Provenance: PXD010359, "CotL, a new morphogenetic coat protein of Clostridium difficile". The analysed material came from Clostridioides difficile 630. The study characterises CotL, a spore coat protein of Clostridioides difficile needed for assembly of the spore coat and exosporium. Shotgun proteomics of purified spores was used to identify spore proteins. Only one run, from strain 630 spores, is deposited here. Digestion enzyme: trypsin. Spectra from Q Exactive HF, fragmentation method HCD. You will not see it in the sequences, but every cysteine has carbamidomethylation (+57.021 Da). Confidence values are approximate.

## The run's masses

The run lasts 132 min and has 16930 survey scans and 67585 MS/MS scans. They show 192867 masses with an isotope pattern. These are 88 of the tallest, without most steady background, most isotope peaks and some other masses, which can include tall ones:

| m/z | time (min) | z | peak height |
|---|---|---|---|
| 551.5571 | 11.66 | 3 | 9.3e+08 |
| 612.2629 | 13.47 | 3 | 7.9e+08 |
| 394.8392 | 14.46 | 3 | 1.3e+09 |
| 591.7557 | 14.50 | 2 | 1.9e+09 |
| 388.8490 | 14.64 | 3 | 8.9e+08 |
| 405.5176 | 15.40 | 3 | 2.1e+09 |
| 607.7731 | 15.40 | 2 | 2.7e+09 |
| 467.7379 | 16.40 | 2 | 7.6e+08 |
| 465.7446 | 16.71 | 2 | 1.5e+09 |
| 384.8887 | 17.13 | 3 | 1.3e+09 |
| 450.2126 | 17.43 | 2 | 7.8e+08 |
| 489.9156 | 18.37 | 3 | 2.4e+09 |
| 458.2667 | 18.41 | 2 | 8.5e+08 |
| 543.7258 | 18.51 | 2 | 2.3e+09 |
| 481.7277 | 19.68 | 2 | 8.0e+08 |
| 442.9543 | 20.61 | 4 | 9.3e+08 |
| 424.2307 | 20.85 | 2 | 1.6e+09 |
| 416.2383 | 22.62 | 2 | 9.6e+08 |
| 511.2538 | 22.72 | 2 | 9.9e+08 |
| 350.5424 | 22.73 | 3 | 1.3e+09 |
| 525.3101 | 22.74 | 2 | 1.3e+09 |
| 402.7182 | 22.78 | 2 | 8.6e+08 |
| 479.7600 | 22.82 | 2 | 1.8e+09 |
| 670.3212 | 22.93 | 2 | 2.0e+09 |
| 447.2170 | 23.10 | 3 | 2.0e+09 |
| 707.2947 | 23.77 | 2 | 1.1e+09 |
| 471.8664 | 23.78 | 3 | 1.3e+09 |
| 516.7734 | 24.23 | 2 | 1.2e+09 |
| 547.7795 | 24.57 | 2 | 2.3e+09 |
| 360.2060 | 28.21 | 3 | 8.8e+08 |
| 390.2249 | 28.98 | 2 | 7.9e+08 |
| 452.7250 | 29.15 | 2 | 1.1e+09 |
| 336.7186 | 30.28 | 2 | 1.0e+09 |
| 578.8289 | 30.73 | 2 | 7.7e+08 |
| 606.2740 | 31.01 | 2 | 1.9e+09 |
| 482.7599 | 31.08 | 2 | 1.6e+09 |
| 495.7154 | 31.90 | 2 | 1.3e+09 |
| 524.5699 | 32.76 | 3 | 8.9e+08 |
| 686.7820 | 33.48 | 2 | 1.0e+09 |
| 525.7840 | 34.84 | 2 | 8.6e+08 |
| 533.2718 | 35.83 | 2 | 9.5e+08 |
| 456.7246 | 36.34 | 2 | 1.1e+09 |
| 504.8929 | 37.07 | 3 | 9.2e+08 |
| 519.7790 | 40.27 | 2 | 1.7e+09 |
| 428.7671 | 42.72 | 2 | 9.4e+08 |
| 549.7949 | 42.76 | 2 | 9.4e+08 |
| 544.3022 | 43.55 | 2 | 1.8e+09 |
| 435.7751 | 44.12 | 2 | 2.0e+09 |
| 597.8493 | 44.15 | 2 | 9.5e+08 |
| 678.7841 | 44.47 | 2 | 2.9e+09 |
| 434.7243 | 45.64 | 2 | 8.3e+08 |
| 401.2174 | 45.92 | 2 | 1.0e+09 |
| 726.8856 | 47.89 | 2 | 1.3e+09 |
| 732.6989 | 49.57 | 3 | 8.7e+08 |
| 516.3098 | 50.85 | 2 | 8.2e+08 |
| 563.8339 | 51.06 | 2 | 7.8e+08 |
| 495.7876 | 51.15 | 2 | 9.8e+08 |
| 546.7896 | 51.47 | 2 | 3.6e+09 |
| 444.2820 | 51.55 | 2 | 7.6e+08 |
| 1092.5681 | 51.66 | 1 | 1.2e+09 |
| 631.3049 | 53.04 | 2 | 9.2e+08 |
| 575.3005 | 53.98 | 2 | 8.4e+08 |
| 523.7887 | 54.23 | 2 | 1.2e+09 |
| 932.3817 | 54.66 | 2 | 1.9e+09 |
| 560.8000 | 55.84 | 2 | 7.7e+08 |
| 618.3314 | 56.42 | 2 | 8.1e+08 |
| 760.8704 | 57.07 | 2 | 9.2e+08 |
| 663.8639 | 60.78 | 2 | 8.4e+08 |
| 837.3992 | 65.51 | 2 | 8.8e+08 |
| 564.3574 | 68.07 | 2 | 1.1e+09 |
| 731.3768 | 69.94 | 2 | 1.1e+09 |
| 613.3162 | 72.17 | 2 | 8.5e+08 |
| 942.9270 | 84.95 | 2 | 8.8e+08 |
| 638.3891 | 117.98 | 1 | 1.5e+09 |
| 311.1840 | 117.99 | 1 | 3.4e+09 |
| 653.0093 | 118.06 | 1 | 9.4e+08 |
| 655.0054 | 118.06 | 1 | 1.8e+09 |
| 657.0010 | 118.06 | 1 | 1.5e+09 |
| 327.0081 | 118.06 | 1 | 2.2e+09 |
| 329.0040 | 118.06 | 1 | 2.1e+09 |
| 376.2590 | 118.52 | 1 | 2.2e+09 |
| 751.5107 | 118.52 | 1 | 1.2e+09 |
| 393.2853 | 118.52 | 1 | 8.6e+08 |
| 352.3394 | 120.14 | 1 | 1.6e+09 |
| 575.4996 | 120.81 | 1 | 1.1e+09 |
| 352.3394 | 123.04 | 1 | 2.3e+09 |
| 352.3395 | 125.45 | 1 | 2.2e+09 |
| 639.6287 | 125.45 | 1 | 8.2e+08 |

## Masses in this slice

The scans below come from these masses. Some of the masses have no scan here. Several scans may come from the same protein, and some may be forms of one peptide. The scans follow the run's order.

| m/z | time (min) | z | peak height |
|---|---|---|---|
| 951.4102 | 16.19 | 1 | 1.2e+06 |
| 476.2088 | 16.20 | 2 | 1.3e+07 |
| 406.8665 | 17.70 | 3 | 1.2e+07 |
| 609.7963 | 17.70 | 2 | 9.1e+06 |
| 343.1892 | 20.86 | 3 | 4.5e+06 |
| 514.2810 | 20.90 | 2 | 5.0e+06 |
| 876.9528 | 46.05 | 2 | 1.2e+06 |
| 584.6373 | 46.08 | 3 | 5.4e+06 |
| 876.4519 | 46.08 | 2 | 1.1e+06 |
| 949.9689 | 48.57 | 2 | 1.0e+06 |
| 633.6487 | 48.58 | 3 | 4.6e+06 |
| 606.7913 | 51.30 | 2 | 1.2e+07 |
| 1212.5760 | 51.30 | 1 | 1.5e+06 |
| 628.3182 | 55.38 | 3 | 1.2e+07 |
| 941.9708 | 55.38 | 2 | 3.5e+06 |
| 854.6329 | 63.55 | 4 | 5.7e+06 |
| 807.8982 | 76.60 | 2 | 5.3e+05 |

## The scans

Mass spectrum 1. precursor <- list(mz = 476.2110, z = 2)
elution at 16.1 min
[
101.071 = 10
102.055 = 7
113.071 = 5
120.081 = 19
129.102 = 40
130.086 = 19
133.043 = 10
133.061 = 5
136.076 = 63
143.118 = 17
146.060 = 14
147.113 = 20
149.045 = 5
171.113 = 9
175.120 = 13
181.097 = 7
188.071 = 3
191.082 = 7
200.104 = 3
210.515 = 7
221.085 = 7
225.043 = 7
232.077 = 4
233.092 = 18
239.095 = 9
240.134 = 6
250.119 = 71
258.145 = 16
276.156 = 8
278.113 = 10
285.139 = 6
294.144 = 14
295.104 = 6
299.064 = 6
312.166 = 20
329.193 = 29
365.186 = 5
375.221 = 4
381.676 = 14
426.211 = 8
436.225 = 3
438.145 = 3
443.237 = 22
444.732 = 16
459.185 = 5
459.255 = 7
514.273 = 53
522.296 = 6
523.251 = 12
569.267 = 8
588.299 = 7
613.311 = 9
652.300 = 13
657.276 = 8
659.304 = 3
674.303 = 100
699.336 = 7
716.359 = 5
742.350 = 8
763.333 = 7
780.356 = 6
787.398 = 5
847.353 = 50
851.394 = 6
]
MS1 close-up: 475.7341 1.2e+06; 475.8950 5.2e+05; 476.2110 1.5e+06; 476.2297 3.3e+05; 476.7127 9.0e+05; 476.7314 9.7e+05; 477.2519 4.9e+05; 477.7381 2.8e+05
Annotated peaks:
m/z 175.120: y1 +R
m/z 329.193: y3 +PG
m/z 443.237: y4 +N
m/z 514.273: y5 +A
m/z 674.303: y6 +C
m/z 278.113: b2 +NY
m/z 438.145: b3 +C
m/z 312.166: y3-NH3
m/z 426.211: y4-NH3
m/z 657.276: y6-NH3
m/z 250.119: a2
m/z 232.077: internal CA
m/z 133.043: immonium C(cam)
m/z 136.076: immonium Y
Proposed peptide: NYCANPGR (0.99)
Looks chimeric with: VAQESAM(ox)AK (2+, m/z 475.74): y1 147.113, b2 171.113, y3 365.186, y4 436.225, y6 652.300, y7 780.356, y8 851.394

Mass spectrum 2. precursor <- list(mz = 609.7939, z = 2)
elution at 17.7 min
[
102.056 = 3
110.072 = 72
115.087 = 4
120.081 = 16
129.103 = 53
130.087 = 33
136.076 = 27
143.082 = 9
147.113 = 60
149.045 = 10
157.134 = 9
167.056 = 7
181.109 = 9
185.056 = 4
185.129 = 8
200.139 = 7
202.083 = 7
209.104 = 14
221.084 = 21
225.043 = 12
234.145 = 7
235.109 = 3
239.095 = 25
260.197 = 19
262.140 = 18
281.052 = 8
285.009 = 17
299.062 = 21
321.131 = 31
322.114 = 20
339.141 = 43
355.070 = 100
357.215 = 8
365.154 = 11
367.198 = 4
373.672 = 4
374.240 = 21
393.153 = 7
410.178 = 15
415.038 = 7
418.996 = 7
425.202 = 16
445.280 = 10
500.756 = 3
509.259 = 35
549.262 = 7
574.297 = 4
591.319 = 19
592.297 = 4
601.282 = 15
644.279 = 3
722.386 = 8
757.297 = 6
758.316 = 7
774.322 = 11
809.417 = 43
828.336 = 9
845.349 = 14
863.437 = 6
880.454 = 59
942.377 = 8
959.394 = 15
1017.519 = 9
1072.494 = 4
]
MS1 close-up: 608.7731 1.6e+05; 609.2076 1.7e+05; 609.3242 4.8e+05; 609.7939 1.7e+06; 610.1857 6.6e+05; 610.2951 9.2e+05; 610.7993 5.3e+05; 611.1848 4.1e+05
Annotated peaks:
m/z 147.113: y1 +K
m/z 260.197: y2 +L
m/z 374.240: y3 +N
m/z 445.280: y4 +A
m/z 722.386: y6 +NY
m/z 809.417: y7 +S
m/z 880.454: y8 +A
m/z 1017.519: y9 +H
m/z 509.259: y9++
m/z 202.083: b2 +SN
m/z 339.141: b3 +H
m/z 410.178: b4 +A
m/z 774.322: b7 +SNY
m/z 845.349: b8 +A
m/z 959.394: b9 +N
m/z 1072.494: b10 +L
m/z 129.103: y1-H2O
m/z 130.087: y1-NH3
m/z 357.215: y3-NH3
m/z 591.319: y5-NH3
m/z 863.437: y8-NH3
m/z 500.756: y9-NH3++
m/z 185.056: b2-NH3
m/z 321.131: b3-H2O
m/z 322.114: b3-NH3
m/z 393.153: b4-NH3
m/z 757.297: b7-NH3
m/z 828.336: b8-NH3
m/z 942.377: b9-NH3
m/z 601.282: precursor-NH3++
m/z 181.109: internal HA-CO
m/z 209.104: internal HA
m/z 235.109: internal YA
m/z 110.072: immonium H
m/z 136.076: immonium Y
Proposed peptide: SNHASNYANLK (0.99)

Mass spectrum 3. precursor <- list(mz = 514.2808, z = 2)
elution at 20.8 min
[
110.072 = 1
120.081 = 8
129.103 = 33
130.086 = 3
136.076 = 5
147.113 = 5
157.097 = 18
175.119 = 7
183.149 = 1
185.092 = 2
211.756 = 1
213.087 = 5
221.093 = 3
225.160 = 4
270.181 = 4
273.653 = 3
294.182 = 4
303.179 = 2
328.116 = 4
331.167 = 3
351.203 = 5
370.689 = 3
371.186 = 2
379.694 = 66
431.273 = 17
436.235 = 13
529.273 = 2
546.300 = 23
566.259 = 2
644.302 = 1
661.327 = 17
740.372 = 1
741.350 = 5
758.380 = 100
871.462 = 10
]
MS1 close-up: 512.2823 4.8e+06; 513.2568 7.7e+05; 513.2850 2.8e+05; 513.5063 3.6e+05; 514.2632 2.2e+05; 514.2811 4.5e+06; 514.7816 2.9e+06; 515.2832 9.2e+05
Annotated peaks:
m/z 175.119: y1 +R
m/z 303.179: y2 +Q
m/z 431.273: y3 +K
m/z 546.300: y4 +D
m/z 273.653: y4++
m/z 661.327: y5 +D
m/z 331.167: y5++
m/z 758.380: y6 +P
m/z 379.694: y6++
m/z 871.462: y7 +L
m/z 436.235: y7++
m/z 157.097: b2 +GV
m/z 270.181: b3 +L
m/z 529.273: y4-NH3
m/z 644.302: y5-NH3
m/z 740.372: y6-H2O
m/z 741.350: y6-NH3
m/z 370.689: y6-H2O++
m/z 129.103: a2
m/z 185.092: internal PD-CO
m/z 213.087: internal PD
m/z 328.116: internal PDD
Proposed peptide: GVLPDDKQR (0.99)

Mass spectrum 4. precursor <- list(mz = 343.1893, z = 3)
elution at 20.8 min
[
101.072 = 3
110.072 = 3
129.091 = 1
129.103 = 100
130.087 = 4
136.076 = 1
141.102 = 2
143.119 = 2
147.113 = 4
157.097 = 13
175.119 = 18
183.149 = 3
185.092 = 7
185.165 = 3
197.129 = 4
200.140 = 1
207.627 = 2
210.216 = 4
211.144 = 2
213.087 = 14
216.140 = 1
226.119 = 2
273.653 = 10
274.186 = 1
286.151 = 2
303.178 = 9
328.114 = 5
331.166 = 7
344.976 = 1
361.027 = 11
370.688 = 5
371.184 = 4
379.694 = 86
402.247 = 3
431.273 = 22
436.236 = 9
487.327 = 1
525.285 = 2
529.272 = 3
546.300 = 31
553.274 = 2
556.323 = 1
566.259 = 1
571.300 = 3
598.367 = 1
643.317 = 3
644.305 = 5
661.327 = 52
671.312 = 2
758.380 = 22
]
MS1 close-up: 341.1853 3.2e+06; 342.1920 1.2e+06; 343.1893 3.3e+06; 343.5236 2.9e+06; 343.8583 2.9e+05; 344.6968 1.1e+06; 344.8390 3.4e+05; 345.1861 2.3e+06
Same neutral mass as scan 3, at another charge and at about the same time. Recurring here: that scan's y3, y4, y4++, y5, y5++, y6, y6++ and y7++.
Annotated peaks:
m/z 175.119: y1 +R
m/z 303.178: y2 +Q
m/z 431.273: y3 +K
m/z 216.140: y3++
m/z 546.300: y4 +D
m/z 273.653: y4++
m/z 661.327: y5 +D
m/z 331.166: y5++
m/z 758.380: y6 +P
m/z 379.694: y6++
m/z 436.236: y7++ +L
m/z 157.097: b2 +GV
m/z 286.151: y2-NH3
m/z 207.627: y3-NH3++
m/z 529.272: y4-NH3
m/z 643.317: y5-H2O
m/z 644.305: y5-NH3
m/z 370.688: y6-H2O++
m/z 371.184: y6-NH3++
m/z 129.103: a2
m/z 183.149: internal LP-CO
m/z 185.092: internal PD-CO
m/z 211.144: internal LP
m/z 213.087: internal PD
m/z 328.114: internal PDD
m/z 101.072: immonium Q
Proposed peptide: GVLPDDKQR (0.99)

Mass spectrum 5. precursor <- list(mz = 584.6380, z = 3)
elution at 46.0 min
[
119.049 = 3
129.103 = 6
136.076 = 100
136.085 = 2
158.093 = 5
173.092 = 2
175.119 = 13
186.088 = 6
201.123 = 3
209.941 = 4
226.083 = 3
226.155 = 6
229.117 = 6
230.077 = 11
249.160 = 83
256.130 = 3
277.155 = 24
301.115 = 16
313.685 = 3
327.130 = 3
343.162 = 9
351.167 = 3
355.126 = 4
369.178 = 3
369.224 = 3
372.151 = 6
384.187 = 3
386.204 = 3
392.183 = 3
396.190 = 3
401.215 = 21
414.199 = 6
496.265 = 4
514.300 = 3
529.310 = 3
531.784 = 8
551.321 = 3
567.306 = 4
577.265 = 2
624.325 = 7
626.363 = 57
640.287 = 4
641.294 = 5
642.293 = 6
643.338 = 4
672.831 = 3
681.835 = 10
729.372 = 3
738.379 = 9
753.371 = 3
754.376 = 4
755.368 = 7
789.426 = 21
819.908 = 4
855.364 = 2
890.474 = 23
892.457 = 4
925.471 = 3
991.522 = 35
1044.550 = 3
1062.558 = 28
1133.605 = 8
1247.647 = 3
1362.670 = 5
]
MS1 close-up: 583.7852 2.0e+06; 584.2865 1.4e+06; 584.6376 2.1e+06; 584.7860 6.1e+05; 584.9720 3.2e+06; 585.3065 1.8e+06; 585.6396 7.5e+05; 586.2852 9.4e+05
Annotated peaks:
m/z 175.119: y1 +R
m/z 401.215: y3 +PE
m/z 529.310: y4 +K
m/z 626.363: y5 +P
m/z 313.685: y5++
m/z 789.426: y6 +Y
m/z 890.474: y7 +T
m/z 991.522: y8 +T
m/z 496.265: y8++
m/z 1062.558: y9 +A
m/z 531.784: y9++
m/z 1133.605: y10 +A
m/z 567.306: y10++
m/z 1247.647: y11 +N
m/z 624.325: y11++
m/z 1362.670: y12 +D
m/z 681.835: y12++
m/z 738.379: y13++ +L
m/z 819.908: y14++ +Y
m/z 277.155: b2 +IY
m/z 158.093: y1-NH3
m/z 384.187: y3-NH3
m/z 1044.550: y9-H2O
m/z 672.831: y12-H2O++
m/z 729.372: y13-H2O++
m/z 249.160: a2
m/z 173.092: internal AT
m/z 186.088: internal NA
m/z 201.123: internal LD-CO
m/z 226.155: internal PK
m/z 229.117: internal LD
m/z 230.077: internal DN
m/z 343.162: internal LDN
m/z 372.151: internal DNAA
m/z 392.183: internal YLD
m/z 136.076: immonium Y
Proposed peptide: IYLDNAATTYPKPER (0.99)
Looks chimeric with: ENGLICAYAR (2+, m/z 583.79): b3 301.115, b4 414.199, y5 640.287, y6 753.371

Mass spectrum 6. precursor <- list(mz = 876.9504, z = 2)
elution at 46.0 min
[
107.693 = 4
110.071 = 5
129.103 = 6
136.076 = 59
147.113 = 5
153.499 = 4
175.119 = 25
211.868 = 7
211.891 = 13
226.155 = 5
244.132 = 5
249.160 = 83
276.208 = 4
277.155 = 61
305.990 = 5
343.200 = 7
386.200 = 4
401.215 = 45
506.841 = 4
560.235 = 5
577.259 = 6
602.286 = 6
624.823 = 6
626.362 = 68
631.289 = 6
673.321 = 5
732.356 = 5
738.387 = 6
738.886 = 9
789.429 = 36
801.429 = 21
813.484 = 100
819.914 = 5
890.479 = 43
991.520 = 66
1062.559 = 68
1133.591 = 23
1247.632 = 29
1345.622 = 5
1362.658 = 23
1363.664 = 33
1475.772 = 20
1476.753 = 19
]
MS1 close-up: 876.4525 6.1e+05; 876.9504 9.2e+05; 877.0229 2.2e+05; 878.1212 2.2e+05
Annotated peaks:
m/z 175.119: y1 +R
m/z 401.215: y3 +PE
m/z 626.362: y5 +PK
m/z 789.429: y6 +Y
m/z 890.479: y7 +T
m/z 991.520: y8 +T
m/z 1062.559: y9 +A
m/z 1133.591: y10 +A
m/z 1247.632: y11 +N
m/z 1362.658: y12 +D
m/z 1475.772: y13 +L
m/z 738.387: y13++
m/z 819.914: y14++ +Y
m/z 277.155: b2 +IY
m/z 1345.622: y12-NH3
m/z 602.286: b5-NH3
m/z 673.321: b6-NH3
m/z 249.160: a2
m/z 226.155: internal PK
m/z 244.132: internal AAT
m/z 136.076: immonium Y
m/z 738.886: y13++ M+1
m/z 1363.664: y12 M+1
Proposed peptide: IYLDNAATTYPKPER with an M+1 precursor (0.99)

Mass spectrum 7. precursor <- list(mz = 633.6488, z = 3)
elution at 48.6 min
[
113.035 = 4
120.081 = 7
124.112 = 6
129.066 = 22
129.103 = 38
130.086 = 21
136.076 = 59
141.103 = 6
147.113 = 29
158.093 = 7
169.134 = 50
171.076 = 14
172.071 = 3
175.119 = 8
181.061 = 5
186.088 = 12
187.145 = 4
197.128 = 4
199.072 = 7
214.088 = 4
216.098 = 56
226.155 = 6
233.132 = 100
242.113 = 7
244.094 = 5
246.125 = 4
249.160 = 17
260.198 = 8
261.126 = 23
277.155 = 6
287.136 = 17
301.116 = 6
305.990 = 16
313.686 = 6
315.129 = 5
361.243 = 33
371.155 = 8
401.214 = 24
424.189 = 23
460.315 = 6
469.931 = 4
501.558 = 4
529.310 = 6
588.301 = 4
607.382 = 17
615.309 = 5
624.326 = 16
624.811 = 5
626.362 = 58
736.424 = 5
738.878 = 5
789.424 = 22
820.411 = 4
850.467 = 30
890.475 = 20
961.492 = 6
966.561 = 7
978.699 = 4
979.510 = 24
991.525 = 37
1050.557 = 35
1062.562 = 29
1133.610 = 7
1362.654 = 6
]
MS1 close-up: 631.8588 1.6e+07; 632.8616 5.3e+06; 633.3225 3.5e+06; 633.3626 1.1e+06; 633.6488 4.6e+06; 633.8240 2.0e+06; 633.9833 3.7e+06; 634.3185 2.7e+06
Compared with scan 5, the neutral mass is about 147.03 Da heavier. Shared peaks include that scan's y5++, y6, y7, y8, y9, y10, y11++ and y12. Moved by the same mass: that scan's b2 to 424.189 (b3 here).
Annotated peaks:
m/z 175.119: y1 +R
m/z 401.214: y3 +PE
m/z 529.310: y4 +K
m/z 626.362: y5 +P
m/z 313.686: y5++
m/z 789.424: y6 +Y
m/z 890.475: y7 +T
m/z 991.525: y8 +T
m/z 1062.562: y9 +A
m/z 1133.610: y10 +A
m/z 624.326: y11++ +N
m/z 1362.654: y12 +D
m/z 261.126: b2 +M(ox)I
m/z 424.189: b3 +Y
m/z 158.093: y1-NH3
m/z 287.136: y2-NH3
m/z 615.309: y11-H2O++
m/z 197.128: b2-CH4SO
m/z 588.301: b5-CH4SO
m/z 233.132: a2
m/z 186.088: internal NA
m/z 226.155: internal PK
m/z 249.160: internal IY-CO
m/z 277.155: internal IY
m/z 301.116: internal DNA
m/z 136.076: immonium Y
Proposed peptide: M(ox)IYLDNAATTYPKPER (0.99)
Looks chimeric with: TNAENEFVTIK (2+, m/z 633.32): y1 147.113, b2 216.098, y2 260.198, y3 361.243, y4 460.315, y5 607.382, y6 736.424, y7 850.467, y8 979.510

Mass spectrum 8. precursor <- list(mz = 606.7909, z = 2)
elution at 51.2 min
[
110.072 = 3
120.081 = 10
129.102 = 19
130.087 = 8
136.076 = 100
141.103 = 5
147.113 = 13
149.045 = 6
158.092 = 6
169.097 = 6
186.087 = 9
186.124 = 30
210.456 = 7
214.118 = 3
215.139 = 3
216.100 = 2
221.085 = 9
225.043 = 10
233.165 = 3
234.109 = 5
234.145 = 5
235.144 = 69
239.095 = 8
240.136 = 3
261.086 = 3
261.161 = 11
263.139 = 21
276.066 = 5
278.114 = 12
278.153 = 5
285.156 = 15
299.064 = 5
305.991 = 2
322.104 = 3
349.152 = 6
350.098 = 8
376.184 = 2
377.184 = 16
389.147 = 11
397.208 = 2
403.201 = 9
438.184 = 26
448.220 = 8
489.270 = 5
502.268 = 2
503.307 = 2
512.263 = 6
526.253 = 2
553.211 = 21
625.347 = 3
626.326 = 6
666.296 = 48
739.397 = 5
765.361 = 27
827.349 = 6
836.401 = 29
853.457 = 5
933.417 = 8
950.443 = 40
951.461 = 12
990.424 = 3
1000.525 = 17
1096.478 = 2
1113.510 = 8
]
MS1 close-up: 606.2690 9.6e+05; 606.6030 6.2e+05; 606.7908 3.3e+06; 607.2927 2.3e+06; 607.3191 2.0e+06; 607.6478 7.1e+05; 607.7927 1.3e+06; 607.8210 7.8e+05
Annotated peaks:
m/z 147.113: y1 +K
m/z 278.153: y2 +M
m/z 438.184: y3 +C
m/z 553.211: y4 +D
m/z 666.296: y5 +L
m/z 765.361: y6 +V
m/z 836.401: y7 +A
m/z 950.443: y8 +N
m/z 1113.510: y9 +Y
m/z 263.139: b2 +VY
m/z 377.184: b3 +N
m/z 448.220: b4 +A
m/z 129.102: y1-H2O
m/z 130.087: y1-NH3
m/z 933.417: y8-NH3
m/z 1096.478: y9-NH3
m/z 235.144: a2
m/z 158.092: internal NA-CO
m/z 186.087: internal NA
m/z 276.066: internal DC
m/z 278.114: internal YN
m/z 285.156: internal NAV
m/z 349.152: internal YNA
m/z 389.147: internal LDC
m/z 136.076: immonium Y
Proposed peptide: VYNAVLDCMK (0.99)

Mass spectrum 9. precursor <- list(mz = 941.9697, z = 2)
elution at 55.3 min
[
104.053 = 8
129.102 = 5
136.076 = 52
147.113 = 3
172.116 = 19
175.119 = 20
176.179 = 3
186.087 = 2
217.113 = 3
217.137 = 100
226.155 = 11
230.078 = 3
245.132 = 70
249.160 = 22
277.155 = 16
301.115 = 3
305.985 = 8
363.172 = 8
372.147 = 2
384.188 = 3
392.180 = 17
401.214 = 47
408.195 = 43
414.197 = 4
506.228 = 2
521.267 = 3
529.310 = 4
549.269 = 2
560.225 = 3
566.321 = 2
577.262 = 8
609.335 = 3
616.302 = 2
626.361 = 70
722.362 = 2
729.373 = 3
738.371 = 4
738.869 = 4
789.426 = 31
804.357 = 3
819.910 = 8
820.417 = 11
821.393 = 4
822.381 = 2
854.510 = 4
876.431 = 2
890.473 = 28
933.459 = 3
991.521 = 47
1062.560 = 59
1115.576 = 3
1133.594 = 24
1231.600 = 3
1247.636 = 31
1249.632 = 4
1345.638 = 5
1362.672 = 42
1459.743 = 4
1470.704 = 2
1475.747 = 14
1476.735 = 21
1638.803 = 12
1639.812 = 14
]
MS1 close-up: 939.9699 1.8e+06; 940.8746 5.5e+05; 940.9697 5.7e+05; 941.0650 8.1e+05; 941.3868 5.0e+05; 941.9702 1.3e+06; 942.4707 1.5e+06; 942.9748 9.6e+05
Against scan 7, this peptide measures about 16.00 Da lighter. The peaks in common include that scan's y4, y5, y6, y7, y8, y9, y10 and y12. Shifted by that mass: that scan's b2 to 245.132, b3 to 408.195.
Annotated peaks:
m/z 175.119: y1 +R
m/z 401.214: y3 +PE
m/z 529.310: y4 +K
m/z 626.361: y5 +P
m/z 789.426: y6 +Y
m/z 890.473: y7 +T
m/z 991.521: y8 +T
m/z 1062.560: y9 +A
m/z 1133.594: y10 +A
m/z 1247.636: y11 +N
m/z 1362.672: y12 +D
m/z 1475.747: y13 +L
m/z 738.371: y13++
m/z 1638.803: y14 +Y
m/z 819.910: y14++
m/z 245.132: b2 +MI
m/z 408.195: b3 +Y
m/z 821.393: b7
m/z 384.188: y3-NH3
m/z 609.335: y5-NH3
m/z 1115.576: y10-H2O
m/z 1345.638: y12-NH3
m/z 729.373: y13-H2O++
m/z 804.357: b7-NH3
m/z 217.137: a2
m/z 933.459: precursor-NH3++
m/z 186.087: internal NA
m/z 226.155: internal PK
m/z 230.078: internal DN
m/z 249.160: internal IY-CO
m/z 277.155: internal IY
m/z 301.115: internal DNA
m/z 392.180: internal YLD
m/z 414.197: internal LDNA
m/z 506.228: internal YLDN
m/z 104.053: immonium M
m/z 136.076: immonium Y
m/z 738.869: y13++ M+1
m/z 820.417: y14++ M+1
m/z 1639.812: y14 M+1
Proposed peptide: MIYLDNAATTYPKPER (0.99)

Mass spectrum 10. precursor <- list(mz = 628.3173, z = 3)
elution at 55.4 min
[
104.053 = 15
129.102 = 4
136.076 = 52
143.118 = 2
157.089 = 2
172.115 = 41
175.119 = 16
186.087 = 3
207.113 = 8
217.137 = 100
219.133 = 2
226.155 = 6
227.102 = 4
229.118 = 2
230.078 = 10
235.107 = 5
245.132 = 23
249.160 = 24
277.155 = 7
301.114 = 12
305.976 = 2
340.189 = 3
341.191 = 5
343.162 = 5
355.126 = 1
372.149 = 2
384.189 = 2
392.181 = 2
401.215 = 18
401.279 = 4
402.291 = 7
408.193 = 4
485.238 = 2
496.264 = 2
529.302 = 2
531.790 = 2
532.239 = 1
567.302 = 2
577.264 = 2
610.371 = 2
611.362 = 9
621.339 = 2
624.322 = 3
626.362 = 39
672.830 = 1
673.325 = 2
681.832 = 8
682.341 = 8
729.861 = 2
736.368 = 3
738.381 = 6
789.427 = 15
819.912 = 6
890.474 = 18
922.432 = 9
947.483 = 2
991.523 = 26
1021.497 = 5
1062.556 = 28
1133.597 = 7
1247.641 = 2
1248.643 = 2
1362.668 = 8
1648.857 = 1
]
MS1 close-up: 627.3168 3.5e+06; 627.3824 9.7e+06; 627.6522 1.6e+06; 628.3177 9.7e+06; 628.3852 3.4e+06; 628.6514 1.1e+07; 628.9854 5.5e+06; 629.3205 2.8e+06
Same neutral mass as scan 9, in a different charge state and at about the same time. Recurring here: scan 9's y7, y8, y9, y10, y11, y12, y13++ and y14++.
Annotated peaks:
m/z 175.119: y1 +R
m/z 401.215: y3 +PE
m/z 626.362: y5 +PK
m/z 789.427: y6 +Y
m/z 890.474: y7 +T
m/z 991.523: y8 +T
m/z 496.264: y8++
m/z 1062.556: y9 +A
m/z 1133.597: y10 +A
m/z 567.302: y10++
m/z 1247.641: y11 +N
m/z 624.322: y11++
m/z 1362.668: y12 +D
m/z 681.832: y12++
m/z 738.381: y13++ +L
m/z 819.912: y14++ +Y
m/z 245.132: b2 +MI
m/z 408.193: b3 +Y
m/z 384.189: y3-NH3
m/z 672.830: y12-H2O++
m/z 673.325: y12-NH3++
m/z 729.861: y13-NH3++
m/z 217.137: a2
m/z 186.087: internal NA
m/z 226.155: internal PK
m/z 227.102: internal PE
m/z 229.118: internal LD
m/z 230.078: internal DN
m/z 249.160: internal IY-CO
m/z 277.155: internal IY
m/z 301.114: internal DNA
m/z 343.162: internal LDN
m/z 372.149: internal DNAA
m/z 392.181: internal YLD
m/z 104.053: immonium M
m/z 136.076: immonium Y
m/z 1248.643: y11 M+1
Proposed peptide: MIYLDNAATTYPKPER (0.99)

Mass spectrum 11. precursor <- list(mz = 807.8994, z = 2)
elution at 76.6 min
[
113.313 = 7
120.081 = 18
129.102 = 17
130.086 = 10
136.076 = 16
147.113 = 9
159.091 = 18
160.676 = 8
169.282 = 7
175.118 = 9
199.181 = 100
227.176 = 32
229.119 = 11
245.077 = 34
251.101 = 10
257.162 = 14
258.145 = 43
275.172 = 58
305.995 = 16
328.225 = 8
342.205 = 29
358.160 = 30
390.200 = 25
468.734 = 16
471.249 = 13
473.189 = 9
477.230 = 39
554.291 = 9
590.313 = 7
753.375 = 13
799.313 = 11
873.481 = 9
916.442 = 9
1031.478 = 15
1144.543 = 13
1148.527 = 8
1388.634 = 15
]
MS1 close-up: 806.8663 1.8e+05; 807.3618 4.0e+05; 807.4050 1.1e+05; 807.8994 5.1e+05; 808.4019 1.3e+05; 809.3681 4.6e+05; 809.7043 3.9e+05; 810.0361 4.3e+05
Annotated peaks:
m/z 147.113: y1 +K
m/z 275.172: y2 +Q
m/z 390.200: y3 +N(deam)
m/z 477.230: y4 +S
m/z 590.313: y5 +L
m/z 753.375: y6 +Y
m/z 916.442: y7 +Y
m/z 1031.478: y8 +D
m/z 1144.543: y9 +I
m/z 1388.634: y11 +DE
m/z 227.176: b2 +LI
m/z 342.205: b3 +D
m/z 471.249: b4 +E
m/z 129.102: y1-H2O
m/z 130.086: y1-NH3
m/z 257.162: y2-H2O
m/z 258.145: y2-NH3
m/z 199.181: a2
m/z 229.119: internal ID
m/z 245.077: internal DE
m/z 358.160: internal IDE
m/z 473.189: internal DEID
m/z 136.076: immonium Y
Proposed peptide: LIDEIDYYLSN(deam)QK (0.99)

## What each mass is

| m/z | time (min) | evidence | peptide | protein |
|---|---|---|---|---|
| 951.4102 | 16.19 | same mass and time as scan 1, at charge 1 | NYCANPGR | cysteine desulfurase (Q181S2) |
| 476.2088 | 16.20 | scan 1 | NYCANPGR | cysteine desulfurase (Q181S2) |
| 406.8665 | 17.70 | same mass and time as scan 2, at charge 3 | SNHASNYANLK | Radical SAM superfamily lipoprotein (Q186B3) |
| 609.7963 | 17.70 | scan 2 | SNHASNYANLK | Radical SAM superfamily lipoprotein (Q186B3) |
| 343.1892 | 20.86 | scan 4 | GVLPDDKQR | Radical SAM superfamily lipoprotein (Q186B3) |
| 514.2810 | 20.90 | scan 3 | GVLPDDKQR | Radical SAM superfamily lipoprotein (Q186B3) |
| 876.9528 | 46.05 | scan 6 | IYLDNAATTYPKPER with an M+1 precursor | cysteine desulfurase (Q181S2) |
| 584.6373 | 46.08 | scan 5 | IYLDNAATTYPKPER | cysteine desulfurase (Q181S2) |
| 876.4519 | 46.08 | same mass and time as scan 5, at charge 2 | IYLDNAATTYPKPER | cysteine desulfurase (Q181S2) |
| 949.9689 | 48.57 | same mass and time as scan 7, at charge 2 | M(ox)IYLDNAATTYPKPER | cysteine desulfurase (Q181S2) |
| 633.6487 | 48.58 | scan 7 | M(ox)IYLDNAATTYPKPER | cysteine desulfurase (Q181S2) |
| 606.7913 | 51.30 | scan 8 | VYNAVLDCMK | cysteine desulfurase (Q181S2) |
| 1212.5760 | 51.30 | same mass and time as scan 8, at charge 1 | VYNAVLDCMK | cysteine desulfurase (Q181S2) |
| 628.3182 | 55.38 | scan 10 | MIYLDNAATTYPKPER | cysteine desulfurase (Q181S2) |
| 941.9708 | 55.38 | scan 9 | MIYLDNAATTYPKPER | cysteine desulfurase (Q181S2) |
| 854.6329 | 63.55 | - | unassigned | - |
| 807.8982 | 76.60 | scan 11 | LIDEIDYYLSN(deam)QK | Radical SAM superfamily lipoprotein (Q186B3) |

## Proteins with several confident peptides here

- Scans 1, 5, 6, 7, 8, 9 and 10: 4 peptides of cysteine desulfurase (CD630_36700, Q181S2). These scans cover residues 1-34 of its 380 residues.
- Scans 2, 3, 4 and 11: 3 peptides of Radical SAM superfamily lipoprotein (CD630_22270, Q186B3). These scans cover residues 244-276 of its 285 residues.